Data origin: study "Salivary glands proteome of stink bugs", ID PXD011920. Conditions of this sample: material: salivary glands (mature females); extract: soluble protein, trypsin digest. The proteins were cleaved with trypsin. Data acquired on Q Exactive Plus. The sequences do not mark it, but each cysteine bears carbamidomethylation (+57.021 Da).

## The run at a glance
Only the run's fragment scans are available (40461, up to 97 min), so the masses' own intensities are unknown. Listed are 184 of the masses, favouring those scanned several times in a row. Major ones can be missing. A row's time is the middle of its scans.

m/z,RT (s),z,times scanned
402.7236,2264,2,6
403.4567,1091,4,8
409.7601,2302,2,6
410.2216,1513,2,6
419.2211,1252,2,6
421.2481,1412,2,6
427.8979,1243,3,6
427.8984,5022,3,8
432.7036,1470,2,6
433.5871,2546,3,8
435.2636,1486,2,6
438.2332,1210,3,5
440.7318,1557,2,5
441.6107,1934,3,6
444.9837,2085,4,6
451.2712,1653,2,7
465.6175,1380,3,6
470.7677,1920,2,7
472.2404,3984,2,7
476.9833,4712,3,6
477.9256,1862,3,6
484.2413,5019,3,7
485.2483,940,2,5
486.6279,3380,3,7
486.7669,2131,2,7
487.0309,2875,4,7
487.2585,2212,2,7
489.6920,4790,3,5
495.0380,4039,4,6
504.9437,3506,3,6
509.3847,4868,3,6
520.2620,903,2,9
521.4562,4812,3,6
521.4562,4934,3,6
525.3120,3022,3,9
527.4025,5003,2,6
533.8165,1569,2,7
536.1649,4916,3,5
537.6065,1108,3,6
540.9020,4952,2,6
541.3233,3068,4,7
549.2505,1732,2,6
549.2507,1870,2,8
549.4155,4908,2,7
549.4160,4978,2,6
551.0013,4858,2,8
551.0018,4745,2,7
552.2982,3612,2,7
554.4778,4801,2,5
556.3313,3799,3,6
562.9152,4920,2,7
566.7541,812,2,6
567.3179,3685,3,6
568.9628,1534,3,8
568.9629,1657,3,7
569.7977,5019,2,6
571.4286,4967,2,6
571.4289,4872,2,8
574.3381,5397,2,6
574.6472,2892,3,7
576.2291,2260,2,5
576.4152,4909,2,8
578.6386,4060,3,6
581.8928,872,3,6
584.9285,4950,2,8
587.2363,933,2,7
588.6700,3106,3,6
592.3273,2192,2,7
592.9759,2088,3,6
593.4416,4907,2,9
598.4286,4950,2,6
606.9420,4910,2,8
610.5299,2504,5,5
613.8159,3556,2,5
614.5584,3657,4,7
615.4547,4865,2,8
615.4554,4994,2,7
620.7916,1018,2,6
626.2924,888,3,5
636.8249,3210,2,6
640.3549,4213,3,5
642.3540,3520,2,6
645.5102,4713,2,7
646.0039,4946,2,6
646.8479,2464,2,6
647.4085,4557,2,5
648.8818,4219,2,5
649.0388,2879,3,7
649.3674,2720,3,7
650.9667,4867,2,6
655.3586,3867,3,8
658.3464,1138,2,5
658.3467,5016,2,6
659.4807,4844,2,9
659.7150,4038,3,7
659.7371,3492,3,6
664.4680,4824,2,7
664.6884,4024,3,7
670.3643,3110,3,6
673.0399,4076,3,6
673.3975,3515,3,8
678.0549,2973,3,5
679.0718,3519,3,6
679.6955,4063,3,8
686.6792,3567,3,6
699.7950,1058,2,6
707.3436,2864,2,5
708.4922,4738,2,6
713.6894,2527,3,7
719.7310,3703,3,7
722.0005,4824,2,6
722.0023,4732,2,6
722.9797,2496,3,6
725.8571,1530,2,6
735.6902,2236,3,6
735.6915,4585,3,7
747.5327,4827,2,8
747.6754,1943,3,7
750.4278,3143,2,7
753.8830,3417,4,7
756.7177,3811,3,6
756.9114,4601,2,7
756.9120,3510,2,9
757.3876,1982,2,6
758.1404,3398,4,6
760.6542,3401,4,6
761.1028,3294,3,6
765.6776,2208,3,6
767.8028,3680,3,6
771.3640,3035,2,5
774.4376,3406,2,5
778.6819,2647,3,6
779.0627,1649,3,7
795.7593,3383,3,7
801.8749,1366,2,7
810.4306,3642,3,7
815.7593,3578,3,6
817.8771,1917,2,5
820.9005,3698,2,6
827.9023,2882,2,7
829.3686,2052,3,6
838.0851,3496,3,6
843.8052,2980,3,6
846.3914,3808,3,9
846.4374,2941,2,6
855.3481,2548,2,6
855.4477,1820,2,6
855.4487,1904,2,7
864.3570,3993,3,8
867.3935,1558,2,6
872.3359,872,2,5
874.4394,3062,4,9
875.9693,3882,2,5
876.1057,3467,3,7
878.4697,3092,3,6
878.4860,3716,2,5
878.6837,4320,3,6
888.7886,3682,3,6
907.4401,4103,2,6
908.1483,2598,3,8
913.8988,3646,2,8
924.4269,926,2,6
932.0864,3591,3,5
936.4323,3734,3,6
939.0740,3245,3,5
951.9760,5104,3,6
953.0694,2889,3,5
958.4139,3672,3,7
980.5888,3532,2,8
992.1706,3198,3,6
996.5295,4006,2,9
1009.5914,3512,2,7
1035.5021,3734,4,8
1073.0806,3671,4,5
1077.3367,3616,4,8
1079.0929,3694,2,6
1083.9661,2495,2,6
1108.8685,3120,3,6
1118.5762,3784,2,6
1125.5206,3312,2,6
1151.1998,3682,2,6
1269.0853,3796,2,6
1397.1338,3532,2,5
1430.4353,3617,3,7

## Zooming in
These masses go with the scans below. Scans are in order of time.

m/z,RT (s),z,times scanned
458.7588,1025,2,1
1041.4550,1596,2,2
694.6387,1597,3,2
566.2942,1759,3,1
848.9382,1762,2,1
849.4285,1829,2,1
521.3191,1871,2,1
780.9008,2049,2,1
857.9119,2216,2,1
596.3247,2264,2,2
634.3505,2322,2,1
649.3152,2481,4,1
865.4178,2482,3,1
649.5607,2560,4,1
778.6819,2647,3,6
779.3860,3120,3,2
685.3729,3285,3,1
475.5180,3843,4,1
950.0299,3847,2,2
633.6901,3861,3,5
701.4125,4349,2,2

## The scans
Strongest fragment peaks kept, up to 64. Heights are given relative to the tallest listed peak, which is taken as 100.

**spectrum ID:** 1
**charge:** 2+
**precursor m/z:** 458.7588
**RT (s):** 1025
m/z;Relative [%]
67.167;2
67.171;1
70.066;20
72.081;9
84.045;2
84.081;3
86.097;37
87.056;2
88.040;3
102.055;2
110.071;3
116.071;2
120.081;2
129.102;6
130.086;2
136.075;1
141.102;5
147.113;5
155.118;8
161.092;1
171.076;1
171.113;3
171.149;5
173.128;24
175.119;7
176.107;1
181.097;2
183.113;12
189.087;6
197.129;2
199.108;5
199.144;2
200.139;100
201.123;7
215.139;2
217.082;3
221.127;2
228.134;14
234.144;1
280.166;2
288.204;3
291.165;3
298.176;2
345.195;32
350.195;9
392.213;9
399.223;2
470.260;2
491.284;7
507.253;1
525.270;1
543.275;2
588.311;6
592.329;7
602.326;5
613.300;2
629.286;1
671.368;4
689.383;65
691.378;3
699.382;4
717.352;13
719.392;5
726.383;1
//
Annotated peaks: y1 +K 147.113 | y2 +S 234.144 | y3 +G 291.165 | y4 +T 392.213 | y5 +V 491.284 | y6 +T 592.329 | y7 +P 689.383 | y7(2+) 345.195 | b2 +NI 228.134 | y1-H2O 129.102 | y1-NH3 130.086 | y7-H2O 671.368 | a1 87.056 | a2 200.139 | int. PT-CO 171.113 | int. TV-CO 173.128 | int. PT-H2O 181.097 | int. TV-H2O 183.113 | int. PT 199.108 | int. TV 201.123 | int. PTV-H2O 280.166 | int. PTV 298.176 | int. PTVT 399.223 | int. PTVTGS 543.275 | immonium P 70.066 | immonium V 72.081 | immonium K-NH3 84.081 | immonium L/I 86.097
Best candidate: NIPTVTGSK (secure)

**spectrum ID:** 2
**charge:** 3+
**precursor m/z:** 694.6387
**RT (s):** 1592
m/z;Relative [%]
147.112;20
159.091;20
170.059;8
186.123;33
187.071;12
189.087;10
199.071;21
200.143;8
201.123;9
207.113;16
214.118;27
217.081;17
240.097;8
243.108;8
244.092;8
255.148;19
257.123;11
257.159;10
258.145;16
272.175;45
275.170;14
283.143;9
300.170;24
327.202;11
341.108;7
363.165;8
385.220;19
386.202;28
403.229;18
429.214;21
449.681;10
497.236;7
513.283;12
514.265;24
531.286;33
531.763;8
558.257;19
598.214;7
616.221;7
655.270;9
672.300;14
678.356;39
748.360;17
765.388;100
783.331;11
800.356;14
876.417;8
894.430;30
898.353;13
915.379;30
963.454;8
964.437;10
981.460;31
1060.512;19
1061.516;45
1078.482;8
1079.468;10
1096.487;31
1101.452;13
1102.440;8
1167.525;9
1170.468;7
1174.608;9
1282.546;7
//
Annotated peaks: y1 +K 147.112 | y2 +Q 275.170 | y3 +Q 403.229 | y4 +Q 531.286 | y5 +F 678.356 | y6 +S 765.388 | y7 +E 894.430 | y8 +S 981.460 | y9 +D 1096.487 | y10 +A 1167.525 | y11 +D 1282.546 | b2 +WL 300.170 | b3 +E 429.214 | b4 +E 558.257 | b5 +N 672.300 | b6 +Q 800.356 | b7 +D 915.379 | b9 +AD 1101.452 | y2-H2O 257.159 | y2-NH3 258.145 | y3-H2O 385.220 | y3-NH3 386.202 | y4-NH3 514.265 | y6-NH3 748.360 | y7-H2O 876.417 | y8-H2O 963.454 | y8-NH3 964.437 | y9-H2O 1078.482 | y9-NH3 1079.468 | b5-NH3 655.270 | b6-NH3 783.331 | b7-NH3 898.353 | b10-H2O 1170.468 | a2 272.175 | int. DA 187.071 | int. SE-CO 189.087 | int. SE-H2O 199.071 | int. SE 217.081 | int. NQ 243.108 | int. EN 244.092 | int. QQ 257.123 | int. SFQ 363.165 | immonium W 159.091
Best candidate: WLEENQDADSESFQQQK (secure)

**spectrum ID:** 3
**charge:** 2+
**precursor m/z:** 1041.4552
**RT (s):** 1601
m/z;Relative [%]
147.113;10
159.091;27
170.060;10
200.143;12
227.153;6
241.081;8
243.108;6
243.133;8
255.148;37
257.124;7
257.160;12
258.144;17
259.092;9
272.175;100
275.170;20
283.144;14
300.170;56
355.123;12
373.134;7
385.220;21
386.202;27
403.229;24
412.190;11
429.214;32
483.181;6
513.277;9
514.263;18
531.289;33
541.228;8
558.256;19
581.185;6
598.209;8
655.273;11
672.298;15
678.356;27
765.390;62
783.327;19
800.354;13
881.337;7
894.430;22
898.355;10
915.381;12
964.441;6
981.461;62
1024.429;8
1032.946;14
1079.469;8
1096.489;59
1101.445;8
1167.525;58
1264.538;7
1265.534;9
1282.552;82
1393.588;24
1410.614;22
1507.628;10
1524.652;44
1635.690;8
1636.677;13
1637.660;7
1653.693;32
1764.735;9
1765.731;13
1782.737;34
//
Same neutral mass as scan 2, at another charge and at about the same time. Recurring here: that scan's y4, y5, y6, y7, y8, y9, y10 and y11.
Annotated peaks: y1 +K 147.113 | y2 +Q 275.170 | y3 +Q 403.229 | y4 +Q 531.289 | y5 +F 678.356 | y6 +S 765.390 | y7 +E 894.430 | y8 +S 981.461 | y9 +D 1096.489 | y10 +A 1167.525 | y11 +D 1282.552 | y12 +Q 1410.614 | y13 +N 1524.652 | y14 +E 1653.693 | y15 +E 1782.737 | b2 +WL 300.170 | b3 +E 429.214 | b4 +E 558.256 | b5 +N 672.298 | b6 +Q 800.354 | b7 +D 915.381 | b9 +AD 1101.445 | y2-H2O 257.160 | y2-NH3 258.144 | y3-H2O 385.220 | y3-NH3 386.202 | y4-H2O 513.277 | y4-NH3 514.263 | y8-NH3 964.441 | y9-NH3 1079.469 | y11-H2O 1264.538 | y11-NH3 1265.534 | y12-NH3 1393.588 | y13-NH3 1507.628 | y14-H2O 1635.690 | y14-NH3 1636.677 | y15-H2O 1764.735 | b5-NH3 655.273 | b6-NH3 783.327 | b7-NH3 898.355 | a2 272.175 | parent-NH3(2+) 1032.946 | int. EE-H2O 241.081 | int. NQ 243.108 | int. LE 243.133 | int. QQ 257.124 | int. EE 259.092 | int. EEN-H2O 355.123 | int. EEN 373.134 | immonium W 159.091 | y15-H2O iso1 1765.731
Best candidate: WLEENQDADSESFQQQK (secure)

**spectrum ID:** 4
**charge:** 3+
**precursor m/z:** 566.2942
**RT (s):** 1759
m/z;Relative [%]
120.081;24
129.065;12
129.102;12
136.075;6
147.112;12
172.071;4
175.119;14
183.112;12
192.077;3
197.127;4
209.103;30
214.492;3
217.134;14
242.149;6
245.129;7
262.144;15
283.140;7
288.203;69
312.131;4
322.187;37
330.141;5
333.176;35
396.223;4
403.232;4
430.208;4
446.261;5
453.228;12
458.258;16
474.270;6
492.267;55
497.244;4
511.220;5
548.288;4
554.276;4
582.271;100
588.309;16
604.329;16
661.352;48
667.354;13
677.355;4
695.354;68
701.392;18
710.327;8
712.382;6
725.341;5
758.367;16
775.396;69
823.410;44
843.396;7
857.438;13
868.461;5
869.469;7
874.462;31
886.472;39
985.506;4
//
Annotated peaks: y1 +K 147.112 | y3 +AD 333.176 | y4 +I 446.261 | y6 +GT 604.329 | y7 +G 661.352 | y8 +N 775.396 | y9 +V 874.462 | b2 +AH 209.103 | b3 +I 322.187 | b4 +M 453.228 | b5 +E 582.271 | b6 +I 695.354 | b7 +Q 823.410 | y1-H2O 129.102 | y8-NH3 758.367 | y9-NH3 857.438 | a5 554.276 | int. NG 172.071 | int. IQ 242.149 | int. NGGT 330.141
Best candidate: AHIMEIQVNGGTIADK (secure)
Likely co-fragmented peptide: FPGQLNADLR, charge 2, m/z 565.80; its peaks: y1 175.119 | b2 245.129 | y2 288.203 | y3 403.232 | b4 430.208 | y4 474.270 | y5 588.309 | y6 701.392 | b8 843.396 | y8 886.472

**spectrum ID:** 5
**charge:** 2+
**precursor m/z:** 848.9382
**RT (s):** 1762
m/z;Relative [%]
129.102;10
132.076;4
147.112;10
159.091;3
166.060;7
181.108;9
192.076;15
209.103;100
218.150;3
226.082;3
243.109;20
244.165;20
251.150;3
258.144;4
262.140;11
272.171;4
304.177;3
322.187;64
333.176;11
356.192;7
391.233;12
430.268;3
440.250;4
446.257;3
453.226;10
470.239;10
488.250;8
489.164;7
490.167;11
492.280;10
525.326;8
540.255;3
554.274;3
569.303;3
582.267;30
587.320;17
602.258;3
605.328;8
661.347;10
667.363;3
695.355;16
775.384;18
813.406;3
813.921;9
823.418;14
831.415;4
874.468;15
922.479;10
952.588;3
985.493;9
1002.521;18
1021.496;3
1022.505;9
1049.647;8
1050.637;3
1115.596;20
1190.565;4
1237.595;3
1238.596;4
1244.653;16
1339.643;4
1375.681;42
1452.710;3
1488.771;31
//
The same neutral mass as scan 4, at another charge and at about the same time. Shared peaks include scan 4's b6, b7, y1, y3, y4, y7, y8 and y9.
Annotated peaks: y1 +K 147.112 | y2 +D 262.140 | y3 +A 333.176 | y4 +I 446.257 | y7 +GGT 661.347 | y8 +N 775.384 | y9 +V 874.468 | y10 +Q 1002.521 | y11 +I 1115.596 | y12 +E 1244.653 | y13 +M 1375.681 | y14 +I 1488.771 | y15(2+) +H 813.406 | b2 +AH 209.103 | b3 +I 322.187 | b4 +M 453.226 | b5 +E 582.267 | b6 +I 695.355 | b7 +Q 823.418 | b8 +V 922.479 | y1-H2O 129.102 | y10-NH3 985.493 | b3-H2O 304.177 | a2 181.108 | a5 554.274 | a6 667.363 | int. HI 251.150
Best candidate: AHIMEIQVNGGTIADK (secure)

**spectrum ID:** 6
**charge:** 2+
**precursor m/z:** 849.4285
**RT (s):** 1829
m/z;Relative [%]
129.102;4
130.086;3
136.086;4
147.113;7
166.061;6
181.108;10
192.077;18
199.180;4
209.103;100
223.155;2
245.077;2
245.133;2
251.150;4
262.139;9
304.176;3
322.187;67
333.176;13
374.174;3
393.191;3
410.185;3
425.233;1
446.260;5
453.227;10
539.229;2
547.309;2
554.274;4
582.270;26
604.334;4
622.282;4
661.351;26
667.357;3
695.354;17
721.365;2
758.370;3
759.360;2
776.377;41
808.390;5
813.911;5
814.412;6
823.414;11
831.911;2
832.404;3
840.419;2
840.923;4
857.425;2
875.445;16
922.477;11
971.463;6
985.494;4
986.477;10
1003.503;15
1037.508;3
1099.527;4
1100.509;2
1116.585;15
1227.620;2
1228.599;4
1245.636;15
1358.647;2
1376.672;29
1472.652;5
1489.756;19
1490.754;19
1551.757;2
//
Compared with scan 5, the neutral mass is about 0.98 Da heavier. Shared peaks include that scan's b6, b7, b8, y1, y2, y3, y4 and y7. Moved by the same mass: scan 5's y8 to 776.377, y9 to 875.445, y10 to 1003.503, y11 to 1116.585, y12 to 1245.636.
Annotated peaks: y1 +K 147.113 | y2 +D 262.139 | y3 +A 333.176 | y4 +I 446.260 | y5 +T 547.309 | y6 +G 604.334 | y7 +G 661.351 | y8 +N[Deamidated] 776.377 | y9 +V 875.445 | y10 +Q 1003.503 | y11 +I 1116.585 | y12 +E 1245.636 | y13 +M 1376.672 | y14 +I 1489.756 | y15(2+) +H 813.911 | b2 +AH 209.103 | b3 +I 322.187 | b4 +M 453.227 | b5 +E 582.270 | b6 +I 695.354 | b7 +Q 823.414 | b8 +V 922.477 | b9 +N[Deamidated] 1037.508 | b15 1551.757 | y1-H2O 129.102 | y1-NH3 130.086 | y8-H2O 758.370 | y10-H2O 985.494 | y10-NH3 986.477 | y12-H2O 1227.620 | y12-NH3 1228.599 | b3-H2O 304.176 | a2 181.108 | a4 425.233 | a5 554.274 | a6 667.357 | parent-H2O(2+) 840.419 | parent-NH3(2+) 840.923 | int. HI-CO 223.155 | int. IM 245.133 | int. HI 251.150 | int. IME 374.174 | y15(2+) iso1 814.412 | y14 iso1 1490.754
Best candidate: AHIMEIQVN[Deamidated]GGTIADK (secure)

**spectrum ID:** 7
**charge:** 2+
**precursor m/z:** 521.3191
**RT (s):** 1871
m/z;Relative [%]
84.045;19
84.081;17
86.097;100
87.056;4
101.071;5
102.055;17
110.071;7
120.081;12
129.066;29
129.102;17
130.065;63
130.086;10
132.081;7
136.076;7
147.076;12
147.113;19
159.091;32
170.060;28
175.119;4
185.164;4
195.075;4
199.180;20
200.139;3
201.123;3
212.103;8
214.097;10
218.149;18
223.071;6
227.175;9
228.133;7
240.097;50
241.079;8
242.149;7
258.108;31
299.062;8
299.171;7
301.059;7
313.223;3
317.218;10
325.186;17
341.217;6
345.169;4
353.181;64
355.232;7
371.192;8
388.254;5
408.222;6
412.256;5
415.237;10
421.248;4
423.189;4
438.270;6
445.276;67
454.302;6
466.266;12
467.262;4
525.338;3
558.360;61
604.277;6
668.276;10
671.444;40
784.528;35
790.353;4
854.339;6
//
Annotated peaks: y1 +K 147.113 | y2 +A 218.149 | y3 +V 317.218 | y4 +A 388.254 | y5 +G 445.276 | y6 +I 558.360 | y7 +L 671.444 | y8 +L 784.528 | b2 +EQ 258.108 | b3 +L 371.192 | y1-H2O 129.102 | y1-NH3 130.086 | y2-H2O 200.139 | y2-NH3 201.123 | b2-H2O 240.097 | b2-NH3 241.079 | b3-H2O 353.181 | b4-H2O 466.266 | a1 102.055 | int. GA 129.066 | int. LL-CO 199.180 | int. LL 227.175 | int. GAV 228.133 | int. QL 242.149 | int. GAVA 299.171 | int. IGAV 341.217 | int. QLL 355.232 | immonium E-H2O 84.045 | immonium K-NH3 84.081 | immonium L/I 86.097 | immonium Q 101.071
Best candidate: EQLLIGAVAK (secure)

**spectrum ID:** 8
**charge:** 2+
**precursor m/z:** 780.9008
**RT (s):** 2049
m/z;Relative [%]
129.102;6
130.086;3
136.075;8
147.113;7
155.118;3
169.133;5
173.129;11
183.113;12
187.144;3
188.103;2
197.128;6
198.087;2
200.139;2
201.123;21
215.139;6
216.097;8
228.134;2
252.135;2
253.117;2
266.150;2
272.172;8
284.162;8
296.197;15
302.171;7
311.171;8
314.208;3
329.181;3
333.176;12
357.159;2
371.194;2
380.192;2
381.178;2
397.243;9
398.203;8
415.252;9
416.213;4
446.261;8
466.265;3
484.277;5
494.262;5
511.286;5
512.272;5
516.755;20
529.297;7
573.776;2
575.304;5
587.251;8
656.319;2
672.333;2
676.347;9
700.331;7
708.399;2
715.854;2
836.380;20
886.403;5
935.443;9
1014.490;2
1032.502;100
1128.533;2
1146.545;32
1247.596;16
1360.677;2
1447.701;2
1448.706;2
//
Annotated peaks: y1 +K 147.113 | y3 +GE 333.176 | y4 +I 446.261 | y5 +E 575.304 | y6 +T 676.347 | y7 +C 836.380 | y8 +V 935.443 | y9 +P 1032.502 | y9(2+) 516.755 | y10 +N 1146.545 | y10(2+) 573.776 | y11 +T 1247.596 | y12 +L 1360.677 | y13 +S 1447.701 | b2 +IS 201.123 | b3 +L 314.208 | b4 +T 415.252 | b5 +N 529.297 | y1-H2O 129.102 | y1-NH3 130.086 | y9-H2O 1014.490 | y10-H2O 1128.533 | y12-NH3(2+) 672.333 | b2-H2O 183.113 | b3-H2O 296.197 | b4-H2O 397.243 | b5-H2O 511.286 | b5-NH3 512.272 | a2 173.129 | int. PV-CO 169.133 | int. LT-CO 187.144 | int. TN-CO 188.103 | int. PV 197.128 | int. TN-H2O 198.087 | int. LT 215.139 | int. TN 216.097 | int. SLT-H2O 284.162 | int. SLT 302.171 | int. NPV 311.171 | int. LTN 329.181 | int. PVC 357.159 | int. SLTN 416.213 | int. PVCTE 587.251 | int. PVCTEI 700.331 | y13 iso1 1448.706
Best candidate: ISLTNPVCTEIGEK (secure)

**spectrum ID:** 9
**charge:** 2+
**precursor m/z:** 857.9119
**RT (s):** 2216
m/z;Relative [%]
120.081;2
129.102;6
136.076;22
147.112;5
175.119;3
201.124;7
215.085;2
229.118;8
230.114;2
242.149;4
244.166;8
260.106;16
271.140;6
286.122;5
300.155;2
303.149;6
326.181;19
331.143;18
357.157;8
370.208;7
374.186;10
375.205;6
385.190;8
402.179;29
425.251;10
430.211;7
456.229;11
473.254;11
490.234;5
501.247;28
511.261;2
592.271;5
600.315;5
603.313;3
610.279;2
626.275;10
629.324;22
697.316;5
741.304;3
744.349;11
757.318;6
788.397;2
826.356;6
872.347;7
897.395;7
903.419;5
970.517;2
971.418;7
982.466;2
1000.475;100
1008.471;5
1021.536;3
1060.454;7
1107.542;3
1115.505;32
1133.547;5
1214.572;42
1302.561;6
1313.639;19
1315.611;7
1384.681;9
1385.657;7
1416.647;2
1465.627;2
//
Annotated peaks: y1 +K 147.112 | y2 +P 244.166 | y3 +M 375.205 | y4 +D 490.234 | y5 +L 603.313 | y8 +GNE 903.419 | y9 +P 1000.475 | y10 +D 1115.505 | y11 +V 1214.572 | y12 +V 1313.639 | y13 +A 1384.681 | b3 +AGM 260.106 | b4 +A 331.143 | b5 +A 402.179 | b6 +V 501.247 | b7 +V 600.315 | y1-H2O 129.102 | y9-H2O 982.466 | a4 303.149 | a5 374.186 | a6 473.254 | int. AAV 242.149 | int. PGNELD 626.275
Best candidate: AGMAAVVDPGNELDMPK (secure)
Likely co-fragmented peptide: DLATDDDIIDPVEER, charge 2, m/z 858.40; its peaks: y1 175.119 | b2 229.118 | b3 300.155 | y5 629.324 | y6 744.349 | y8 970.517 | y12 1416.647

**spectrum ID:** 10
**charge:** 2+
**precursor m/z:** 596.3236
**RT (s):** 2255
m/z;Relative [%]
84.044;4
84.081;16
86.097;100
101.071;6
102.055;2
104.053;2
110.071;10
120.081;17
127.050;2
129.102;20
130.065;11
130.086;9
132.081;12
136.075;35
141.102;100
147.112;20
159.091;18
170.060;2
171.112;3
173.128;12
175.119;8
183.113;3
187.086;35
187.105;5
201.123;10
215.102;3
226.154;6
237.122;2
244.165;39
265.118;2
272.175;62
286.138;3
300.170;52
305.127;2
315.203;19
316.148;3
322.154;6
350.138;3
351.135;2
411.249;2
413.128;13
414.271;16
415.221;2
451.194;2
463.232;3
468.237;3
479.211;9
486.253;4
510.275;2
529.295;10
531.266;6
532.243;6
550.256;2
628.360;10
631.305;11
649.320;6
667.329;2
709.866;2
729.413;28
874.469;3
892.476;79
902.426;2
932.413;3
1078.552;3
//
Annotated peaks: y1 +K 147.112 | y2 +P 244.165 | y3 +A 315.203 | y4 +V 414.271 | y5 +D 529.295 | y6 +V 628.360 | y7 +T 729.413 | y8 +Y 892.476 | y9 +W 1078.552 | b2 +LW 300.170 | b3 +Y 463.232 | y1-H2O 129.102 | y1-NH3 130.086 | y2-H2O 226.154 | y8-H2O 874.469 | y9-NH3(2+) 531.266 | a2 272.175 | int. VA 171.112 | int. TV-CO 173.128 | int. TV-H2O 183.113 | int. VD-CO 187.105 | int. TV 201.123 | int. VD 215.102 | int. YT-CO 237.122 | int. YT 265.118 | int. DVA 286.138 | int. TVD 316.148 | int. TVDV 415.221 | int. WYT 451.194 | int. YTVD 479.211 | immonium K-NH3 84.081 | immonium L/I 86.097 | immonium Y 136.075 | immonium W 159.091
Best candidate: LWYTVDVAPK (secure)

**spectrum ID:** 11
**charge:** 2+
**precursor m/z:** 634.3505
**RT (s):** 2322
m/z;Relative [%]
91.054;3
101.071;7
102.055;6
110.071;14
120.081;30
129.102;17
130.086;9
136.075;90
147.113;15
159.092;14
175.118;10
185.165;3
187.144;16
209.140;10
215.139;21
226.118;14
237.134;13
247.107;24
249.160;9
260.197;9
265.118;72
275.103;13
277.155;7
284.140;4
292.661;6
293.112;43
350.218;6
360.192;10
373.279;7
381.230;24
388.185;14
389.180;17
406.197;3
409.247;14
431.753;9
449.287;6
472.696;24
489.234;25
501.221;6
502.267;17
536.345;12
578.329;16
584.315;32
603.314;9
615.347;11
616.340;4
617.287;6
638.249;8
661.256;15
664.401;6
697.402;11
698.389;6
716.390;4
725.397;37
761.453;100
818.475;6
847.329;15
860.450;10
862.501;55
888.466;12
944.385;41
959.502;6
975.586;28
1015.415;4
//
Annotated peaks: y1 +K 147.113 | y2 +L 260.197 | y3 +L 373.279 | y4 +Y 536.345 | y5 +Q 664.401 | y6 +P 761.453 | y6(2+) 381.230 | y7 +T 862.501 | y7(2+) 431.753 | y8 +I 975.586 | b2 +EY 293.112 | b3 +I 406.197 | y1-H2O 129.102 | y1-NH3 130.086 | b2-H2O 275.103 | b3-H2O 388.185 | b4-H2O 489.234 | a1 102.055 | a2 265.118 | int. IT-CO 187.144 | int. IT 215.139 | int. PQ 226.118 | int. YI-CO 249.160 | int. YI 277.155 | int. PQY 389.180 | int. PQYL 502.267 | int. PQYLL 615.347 | immonium Q 101.071 | immonium Y 136.075
Best candidate: EYITPQYLLK (secure)
Likely co-fragmented peptide: HVLVEFYAPWCGHCK, charge 3, m/z 634.96; its peaks: b2 237.134 | b3 350.218 | b4 449.287 | y4 501.221 | b5 578.329 | y5 661.256 | b6 725.397 | y6 847.329 | y7 944.385 | b8 959.502 | y8 1015.415

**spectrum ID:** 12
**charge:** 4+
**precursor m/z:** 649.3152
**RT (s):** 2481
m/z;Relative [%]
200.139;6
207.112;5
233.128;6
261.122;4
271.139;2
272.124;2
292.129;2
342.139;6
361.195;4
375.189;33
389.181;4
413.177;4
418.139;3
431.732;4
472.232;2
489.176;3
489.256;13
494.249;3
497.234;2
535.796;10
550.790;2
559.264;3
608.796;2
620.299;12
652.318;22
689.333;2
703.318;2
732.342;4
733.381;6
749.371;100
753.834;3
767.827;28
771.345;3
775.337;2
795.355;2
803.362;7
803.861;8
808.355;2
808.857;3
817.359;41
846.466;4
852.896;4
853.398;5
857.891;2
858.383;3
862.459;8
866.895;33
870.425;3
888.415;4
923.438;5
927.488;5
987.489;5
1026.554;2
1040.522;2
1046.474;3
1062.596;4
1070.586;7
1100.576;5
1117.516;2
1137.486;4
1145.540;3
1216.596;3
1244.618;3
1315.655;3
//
Annotated peaks: y2 +WR 361.195 | y3 +Q 489.256 | y4 +Y 652.318 | y5 +P 749.371 | y5(2+) 375.189 | y6 +L 862.459 | y6(2+) 431.732 | b5 418.139 | b6 +A 489.176 | b12 1137.486 | b16(2+) 767.827 | b17(2+) +V 817.359 | b18(2+) +V 866.895 | b19(2+) +L 923.438 | b22(2+) +PYQ 1117.516 | y3-NH3 472.232 | y5-NH3 732.342 | b17-H2O(2+) 808.355 | b18-H2O(2+) 857.891 | b18-NH3(2+) 858.383 | int. PY-CO 233.128 | int. PY 261.122 | int. YQ 292.129 | int. PYQ 389.181 | int. PNGEV 497.234 | b17-H2O(2+) iso1 808.857
Best candidate: GGDGMAGFAVHHPNGEVVLPYQWR (probable)

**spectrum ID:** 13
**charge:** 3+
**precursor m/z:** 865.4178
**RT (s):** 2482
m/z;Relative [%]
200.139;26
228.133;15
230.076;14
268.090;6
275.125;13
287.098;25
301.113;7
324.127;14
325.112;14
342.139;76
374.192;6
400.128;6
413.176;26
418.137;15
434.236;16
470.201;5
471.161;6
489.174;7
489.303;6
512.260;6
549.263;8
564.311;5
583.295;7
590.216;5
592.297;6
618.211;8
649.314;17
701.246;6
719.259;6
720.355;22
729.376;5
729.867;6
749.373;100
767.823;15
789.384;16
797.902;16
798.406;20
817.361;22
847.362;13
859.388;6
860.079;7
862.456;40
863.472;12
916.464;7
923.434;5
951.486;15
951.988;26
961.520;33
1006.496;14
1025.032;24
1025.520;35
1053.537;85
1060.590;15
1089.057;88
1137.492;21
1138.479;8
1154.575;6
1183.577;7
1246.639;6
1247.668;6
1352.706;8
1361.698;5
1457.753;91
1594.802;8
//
The same neutral mass as scan 12, in a different charge state and at about the same time. Shared peaks include that scan's b5, b6, b12, b16(2+), b17(2+), b19(2+), y5 and y6.
Annotated peaks: y5 749.373 | y6 +L 862.456 | y7 +V 961.520 | y8 +V 1060.590 | y10 +GE 1246.639 | y12 +PN 1457.753 | y12(2+) 729.376 | y13 +H 1594.802 | y13(2+) 797.902 | y16(2+) +AVH 951.486 | y17(2+) +F 1025.032 | y18(2+) +G 1053.537 | y19(2+) +A 1089.057 | y20(2+) +M 1154.575 | b3 +GGD 230.076 | b4 +G 287.098 | b5 +M 418.137 | b6 +A 489.174 | b12 1137.492 | b16(2+) 767.823 | b17(2+) +V 817.361 | b19(2+) +VL 923.434 | y13-NH3(2+) 789.384 | b5-H2O 400.128 | b6-H2O 471.161 | int. HH 275.125 | int. NGE 301.113 | int. VHH 374.192 | y13(2+) iso1 798.406 | y16(2+) iso1 951.988
Best candidate: GGDGMAGFAVHHPNGEVVLPYQWR (secure)

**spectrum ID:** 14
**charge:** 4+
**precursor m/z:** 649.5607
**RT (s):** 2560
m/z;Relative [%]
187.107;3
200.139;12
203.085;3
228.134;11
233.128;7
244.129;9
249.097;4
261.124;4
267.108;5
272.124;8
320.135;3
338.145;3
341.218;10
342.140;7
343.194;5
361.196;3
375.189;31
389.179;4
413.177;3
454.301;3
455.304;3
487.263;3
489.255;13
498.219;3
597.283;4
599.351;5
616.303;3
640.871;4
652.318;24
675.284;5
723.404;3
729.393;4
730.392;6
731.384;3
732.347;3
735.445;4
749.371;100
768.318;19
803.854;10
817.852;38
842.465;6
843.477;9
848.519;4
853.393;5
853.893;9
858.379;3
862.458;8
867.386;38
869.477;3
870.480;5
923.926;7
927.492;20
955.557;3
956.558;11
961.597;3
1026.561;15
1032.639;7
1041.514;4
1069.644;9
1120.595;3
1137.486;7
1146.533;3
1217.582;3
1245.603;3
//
Relative to scan 12, this peptide measures about 0.98 Da heavier. Recurring here: that scan's b12, y2, y3, y4, y5, y5(2+) and y6. Moved by the same mass, divided by the ion's charge: scan 12's b16(2+) to 768.318, b17(2+) to 817.852, b18(2+) to 867.386, b19(2+) to 923.926.
Annotated peaks: y2 +WR 361.196 | y3 +Q 489.255 | y4 +Y 652.318 | y5 +P 749.371 | y5(2+) 375.189 | y6 +L 862.458 | b12 1137.486 | b14(2+) +PN[Deamidated] 675.284 | b16(2+) +GE 768.318 | b17(2+) +V 817.852 | b18(2+) +V 867.386 | b19(2+) +L 923.926 | y5-NH3 732.347 | b18-H2O(2+) 858.379 | int. MA 203.085 | int. PY-CO 233.128 | int. PY 261.124 | int. PYQ 389.179 | int. PN[Deamidated]GEV 498.219 | int. PN[Deamidated]GEVV 597.283
Best candidate: GGDGMAGFAVHHPN[Deamidated]GEVVLPYQWR (favoured)

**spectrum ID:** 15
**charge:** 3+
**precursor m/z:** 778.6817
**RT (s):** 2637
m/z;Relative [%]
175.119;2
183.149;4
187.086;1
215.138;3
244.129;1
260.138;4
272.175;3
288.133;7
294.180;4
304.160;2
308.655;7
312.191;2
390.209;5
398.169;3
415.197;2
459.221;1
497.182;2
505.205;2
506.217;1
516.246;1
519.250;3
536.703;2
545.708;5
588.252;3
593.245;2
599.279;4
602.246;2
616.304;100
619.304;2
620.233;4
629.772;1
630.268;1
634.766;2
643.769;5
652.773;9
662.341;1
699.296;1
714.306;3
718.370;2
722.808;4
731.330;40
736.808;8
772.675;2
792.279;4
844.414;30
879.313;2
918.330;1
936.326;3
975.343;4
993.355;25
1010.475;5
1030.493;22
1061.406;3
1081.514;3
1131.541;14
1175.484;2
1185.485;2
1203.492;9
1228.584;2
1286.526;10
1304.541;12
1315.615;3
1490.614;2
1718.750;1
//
Annotated peaks: no ion series assigned
Best candidate: unidentified

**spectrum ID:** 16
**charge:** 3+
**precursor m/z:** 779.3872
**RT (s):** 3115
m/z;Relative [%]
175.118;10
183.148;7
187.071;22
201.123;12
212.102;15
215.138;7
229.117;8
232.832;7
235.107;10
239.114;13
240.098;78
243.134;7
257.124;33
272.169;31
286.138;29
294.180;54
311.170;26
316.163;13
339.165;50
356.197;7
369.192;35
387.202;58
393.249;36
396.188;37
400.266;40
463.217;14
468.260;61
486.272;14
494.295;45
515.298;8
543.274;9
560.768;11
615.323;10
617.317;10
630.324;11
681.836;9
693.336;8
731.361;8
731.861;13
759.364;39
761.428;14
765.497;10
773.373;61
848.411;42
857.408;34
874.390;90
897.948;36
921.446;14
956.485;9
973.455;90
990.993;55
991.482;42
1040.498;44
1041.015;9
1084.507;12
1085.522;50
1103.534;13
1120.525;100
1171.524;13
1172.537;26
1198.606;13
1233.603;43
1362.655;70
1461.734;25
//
Annotated peaks: y1 +R 175.118 | y2 +P 272.169 | y3 +K 400.266 | y4 +D 515.298 | y5 +D 630.324 | y6 +E 759.364 | y7 +D 874.390 | y8 +V 973.455 | y9 +F 1120.525 | y9(2+) 560.768 | y10 +L 1233.603 | y10(2+) 617.317 | y11 +E 1362.655 | y11(2+) 681.836 | y12 +V 1461.734 | y12(2+) 731.361 | y14(2+) +SF 848.411 | y15(2+) +V 897.948 | y17(2+) +GE 990.993 | y18(2+) +V 1040.498 | b2 +QQ 257.124 | b3 +V 356.197 | b10 1103.534 | b2-H2O 239.114 | b2-NH3 240.098 | b3-NH3 339.165 | b4-NH3 396.188 | b8-H2O 857.408 | b9-H2O 956.485 | b10-H2O 1085.522 | b11-H2O 1198.606 | parent-H2O(3+) 773.373 | int. GE 187.071 | int. EV-CO 201.123 | int. EL-CO 215.138 | int. EV 229.117 | int. SF 235.107 | int. EL 243.134 | int. VGE 286.138 | int. EVSF 463.217 | y12(2+) iso1 731.861
Best candidate: QQVGEVSFVELFVDEDDKPR (secure)

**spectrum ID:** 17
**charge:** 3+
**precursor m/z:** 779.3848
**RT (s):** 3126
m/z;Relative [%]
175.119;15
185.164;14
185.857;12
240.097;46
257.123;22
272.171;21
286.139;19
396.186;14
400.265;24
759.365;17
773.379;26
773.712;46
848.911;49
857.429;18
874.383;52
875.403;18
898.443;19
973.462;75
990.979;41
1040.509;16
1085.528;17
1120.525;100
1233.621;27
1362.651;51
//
The same precursor as scan 16 and at about the same time. Shared peaks include scan 16's y6, y7, y8, y9, y10, y11, y17(2+) and y18(2+).
Annotated peaks: y1 +R 175.119 | y2 +P 272.171 | y3 +K 400.265 | y6 +EDD 759.365 | y7 +D 874.383 | y8 +V 973.462 | y9 +F 1120.525 | y10 +L 1233.621 | y11 +E 1362.651 | y17(2+) 990.979 | y18(2+) +V 1040.509 | b2 +QQ 257.123 | b2-NH3 240.097 | b4-NH3 396.186 | b8-H2O 857.429 | b10-H2O 1085.528 | parent-H2O(3+) 773.379 | parent-NH3(3+) 773.712 | int. VGE 286.139
Best candidate: QQVGEVSFVELFVDEDDKPR (secure)

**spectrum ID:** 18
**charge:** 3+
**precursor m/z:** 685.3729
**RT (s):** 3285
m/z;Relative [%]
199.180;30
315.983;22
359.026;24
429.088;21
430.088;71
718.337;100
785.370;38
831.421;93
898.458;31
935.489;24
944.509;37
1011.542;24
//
Annotated peaks: y6 718.337 | y7 +I 831.421 | y8 +L 944.509 | b7 785.370 | b8 +L 898.458 | b9 +L 1011.542 | a2 199.180
Best candidate: LLADQEDLLVLIADQEQK (probable)

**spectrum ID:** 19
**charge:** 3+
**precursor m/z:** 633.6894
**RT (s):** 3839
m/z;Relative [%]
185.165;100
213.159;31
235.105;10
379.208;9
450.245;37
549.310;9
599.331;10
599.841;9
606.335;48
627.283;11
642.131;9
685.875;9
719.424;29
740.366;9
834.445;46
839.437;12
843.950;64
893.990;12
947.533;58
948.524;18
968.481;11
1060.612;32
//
Annotated peaks: y3 +GFR 379.208 | y4 +A 450.245 | y5 +V 549.310 | y6 +G 606.335 | y7 +I 719.424 | y8 +D 834.445 | y15(2+) 843.950 | b2 +IV 213.159 | b8-H2O 948.524 | a2 185.165
Best candidate: IVEFLNHLVDIGVAGFR (probable)

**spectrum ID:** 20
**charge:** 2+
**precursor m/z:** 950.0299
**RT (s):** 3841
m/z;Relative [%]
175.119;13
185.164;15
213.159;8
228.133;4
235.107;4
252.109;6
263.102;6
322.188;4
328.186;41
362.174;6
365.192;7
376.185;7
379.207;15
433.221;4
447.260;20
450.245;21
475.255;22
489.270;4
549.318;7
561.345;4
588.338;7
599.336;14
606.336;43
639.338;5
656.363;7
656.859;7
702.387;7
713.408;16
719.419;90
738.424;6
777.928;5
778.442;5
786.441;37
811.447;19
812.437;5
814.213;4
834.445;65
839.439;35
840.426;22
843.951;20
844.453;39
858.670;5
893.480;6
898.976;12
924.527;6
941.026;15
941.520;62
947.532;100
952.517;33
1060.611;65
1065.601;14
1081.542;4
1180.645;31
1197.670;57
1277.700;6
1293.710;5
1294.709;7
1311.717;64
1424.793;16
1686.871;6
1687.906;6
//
The same neutral mass as scan 19, at another charge and at about the same time. Recurring here: scan 19's b2, y3, y4, y5, y6, y7, y8 and y15(2+).
Annotated peaks: y1 +R 175.119 | y2 +F 322.188 | y3 +G 379.207 | y4 +A 450.245 | y5 +V 549.318 | y6 +G 606.336 | y7 +I 719.419 | y8 +D 834.445 | y15 1686.871 | y15(2+) 843.951 | y16(2+) +V 893.480 | b2 +IV 213.159 | b4 +EF 489.270 | b9 1065.601 | b10 +D 1180.645 | b11 +I 1293.710 | y4-NH3 433.221 | y7-NH3 702.387 | b8-NH3(2+) 475.255 | a2 185.164 | parent-H2O(2+) 941.026 | parent-NH3(2+) 941.520 | int. GVA 228.133 | int. LVD 328.186 | int. LNH 365.192 | int. VEF 376.185 | y15(2+) iso1 844.453 | b11 iso1 1294.709
Best candidate: IVEFLNHLVDIGVAGFR (uncertain) / IVEFLNHVLDIGVAGFR (uncertain)

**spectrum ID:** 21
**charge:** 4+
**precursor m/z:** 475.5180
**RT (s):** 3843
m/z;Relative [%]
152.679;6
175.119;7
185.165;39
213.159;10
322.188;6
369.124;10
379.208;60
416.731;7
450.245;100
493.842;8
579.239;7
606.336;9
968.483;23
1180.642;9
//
Same neutral mass as scan 19, in a different charge state and at about the same time. The peaks in common include scan 19's b2, y3, y4 and y6.
Annotated peaks: y1 +R 175.119 | y2 +F 322.188 | y3 +G 379.208 | y4 +A 450.245 | y6 +GV 606.336 | b2 +IV 213.159 | b10 1180.642 | a2 185.165
Best candidate: IVEFLNHLVDIGVAGFR (probable)

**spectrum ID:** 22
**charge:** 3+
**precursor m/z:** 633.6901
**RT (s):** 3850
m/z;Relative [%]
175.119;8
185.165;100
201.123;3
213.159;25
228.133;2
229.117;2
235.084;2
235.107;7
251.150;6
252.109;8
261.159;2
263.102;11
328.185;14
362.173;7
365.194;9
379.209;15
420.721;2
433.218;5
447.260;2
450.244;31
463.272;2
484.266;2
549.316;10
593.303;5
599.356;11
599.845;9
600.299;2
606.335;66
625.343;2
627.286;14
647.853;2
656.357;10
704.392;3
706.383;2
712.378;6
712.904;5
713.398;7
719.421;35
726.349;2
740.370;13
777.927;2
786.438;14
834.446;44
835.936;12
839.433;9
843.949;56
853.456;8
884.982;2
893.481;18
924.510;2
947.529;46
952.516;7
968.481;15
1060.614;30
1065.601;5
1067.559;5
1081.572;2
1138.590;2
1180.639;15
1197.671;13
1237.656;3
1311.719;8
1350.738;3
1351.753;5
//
Same precursor as scan 19 and at about the same time. The peaks in common include scan 19's b2, y3, y4, y5, y6, y7, y8 and y15(2+).
Annotated peaks: y1 +R 175.119 | y3 +GF 379.209 | y4 +A 450.244 | y5 +V 549.316 | y6 +G 606.335 | y7 +I 719.421 | y8 +D 834.446 | y15(2+) 843.949 | y16(2+) +V 893.481 | b2 +IV 213.159 | b7 853.456 | b9 +LV 1065.601 | b10 +D 1180.639 | b12 +IG 1350.738 | y4-NH3 433.218 | a2 185.165 | int. VE-CO 201.123 | int. LN 228.133 | int. VE 229.117 | int. HL 251.150 | int. NH 252.109 | int. FL 261.159 | int. LVD 328.185 | int. LNH 365.194
Best candidate: IVEFLNHLVDIGVAGFR (favoured) / IVEFLNHVLDIGVAGFR (outside chance)

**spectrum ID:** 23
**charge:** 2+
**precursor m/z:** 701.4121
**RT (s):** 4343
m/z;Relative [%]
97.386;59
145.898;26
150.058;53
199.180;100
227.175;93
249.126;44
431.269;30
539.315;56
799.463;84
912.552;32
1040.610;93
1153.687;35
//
Annotated peaks: y1 +M 150.058 | y2 +V 249.126 | b2 +II 227.175 | b8 799.463 | b9 +L 912.552 | b10 +Q 1040.610 | b11 +L 1153.687 | a2 199.180 | int. PSLLQ 539.315
Best candidate: IIGFAPSLLQLVM (secure)

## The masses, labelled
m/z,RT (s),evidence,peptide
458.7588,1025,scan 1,NIPTVTGSK
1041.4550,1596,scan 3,WLEENQDADSESFQQQK
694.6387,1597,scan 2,WLEENQDADSESFQQQK
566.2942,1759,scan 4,AHIMEIQVNGGTIADK
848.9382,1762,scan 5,AHIMEIQVNGGTIADK
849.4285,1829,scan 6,AHIMEIQVN[Deamidated]GGTIADK
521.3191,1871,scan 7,EQLLIGAVAK
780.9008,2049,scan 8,ISLTNPVCTEIGEK
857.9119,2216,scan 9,AGMAAVVDPGNELDMPK
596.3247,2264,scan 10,LWYTVDVAPK
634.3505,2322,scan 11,EYITPQYLLK
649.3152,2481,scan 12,GGDGMAGFAVHHPNGEVVLPYQWR
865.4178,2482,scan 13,GGDGMAGFAVHHPNGEVVLPYQWR
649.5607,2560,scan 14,GGDGMAGFAVHHPN[Deamidated]GEVVLPYQWR (uncertain)
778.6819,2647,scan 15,unassigned
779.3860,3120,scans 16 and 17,QQVGEVSFVELFVDEDDKPR
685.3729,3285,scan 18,LLADQEDLLVLIADQEQK
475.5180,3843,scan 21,IVEFLNHLVDIGVAGFR
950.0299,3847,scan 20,IVEFLNHLVDIGVAGFR (uncertain)
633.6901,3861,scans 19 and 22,IVEFLNHLVDIGVAGFR
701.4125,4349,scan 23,IIGFAPSLLQLVM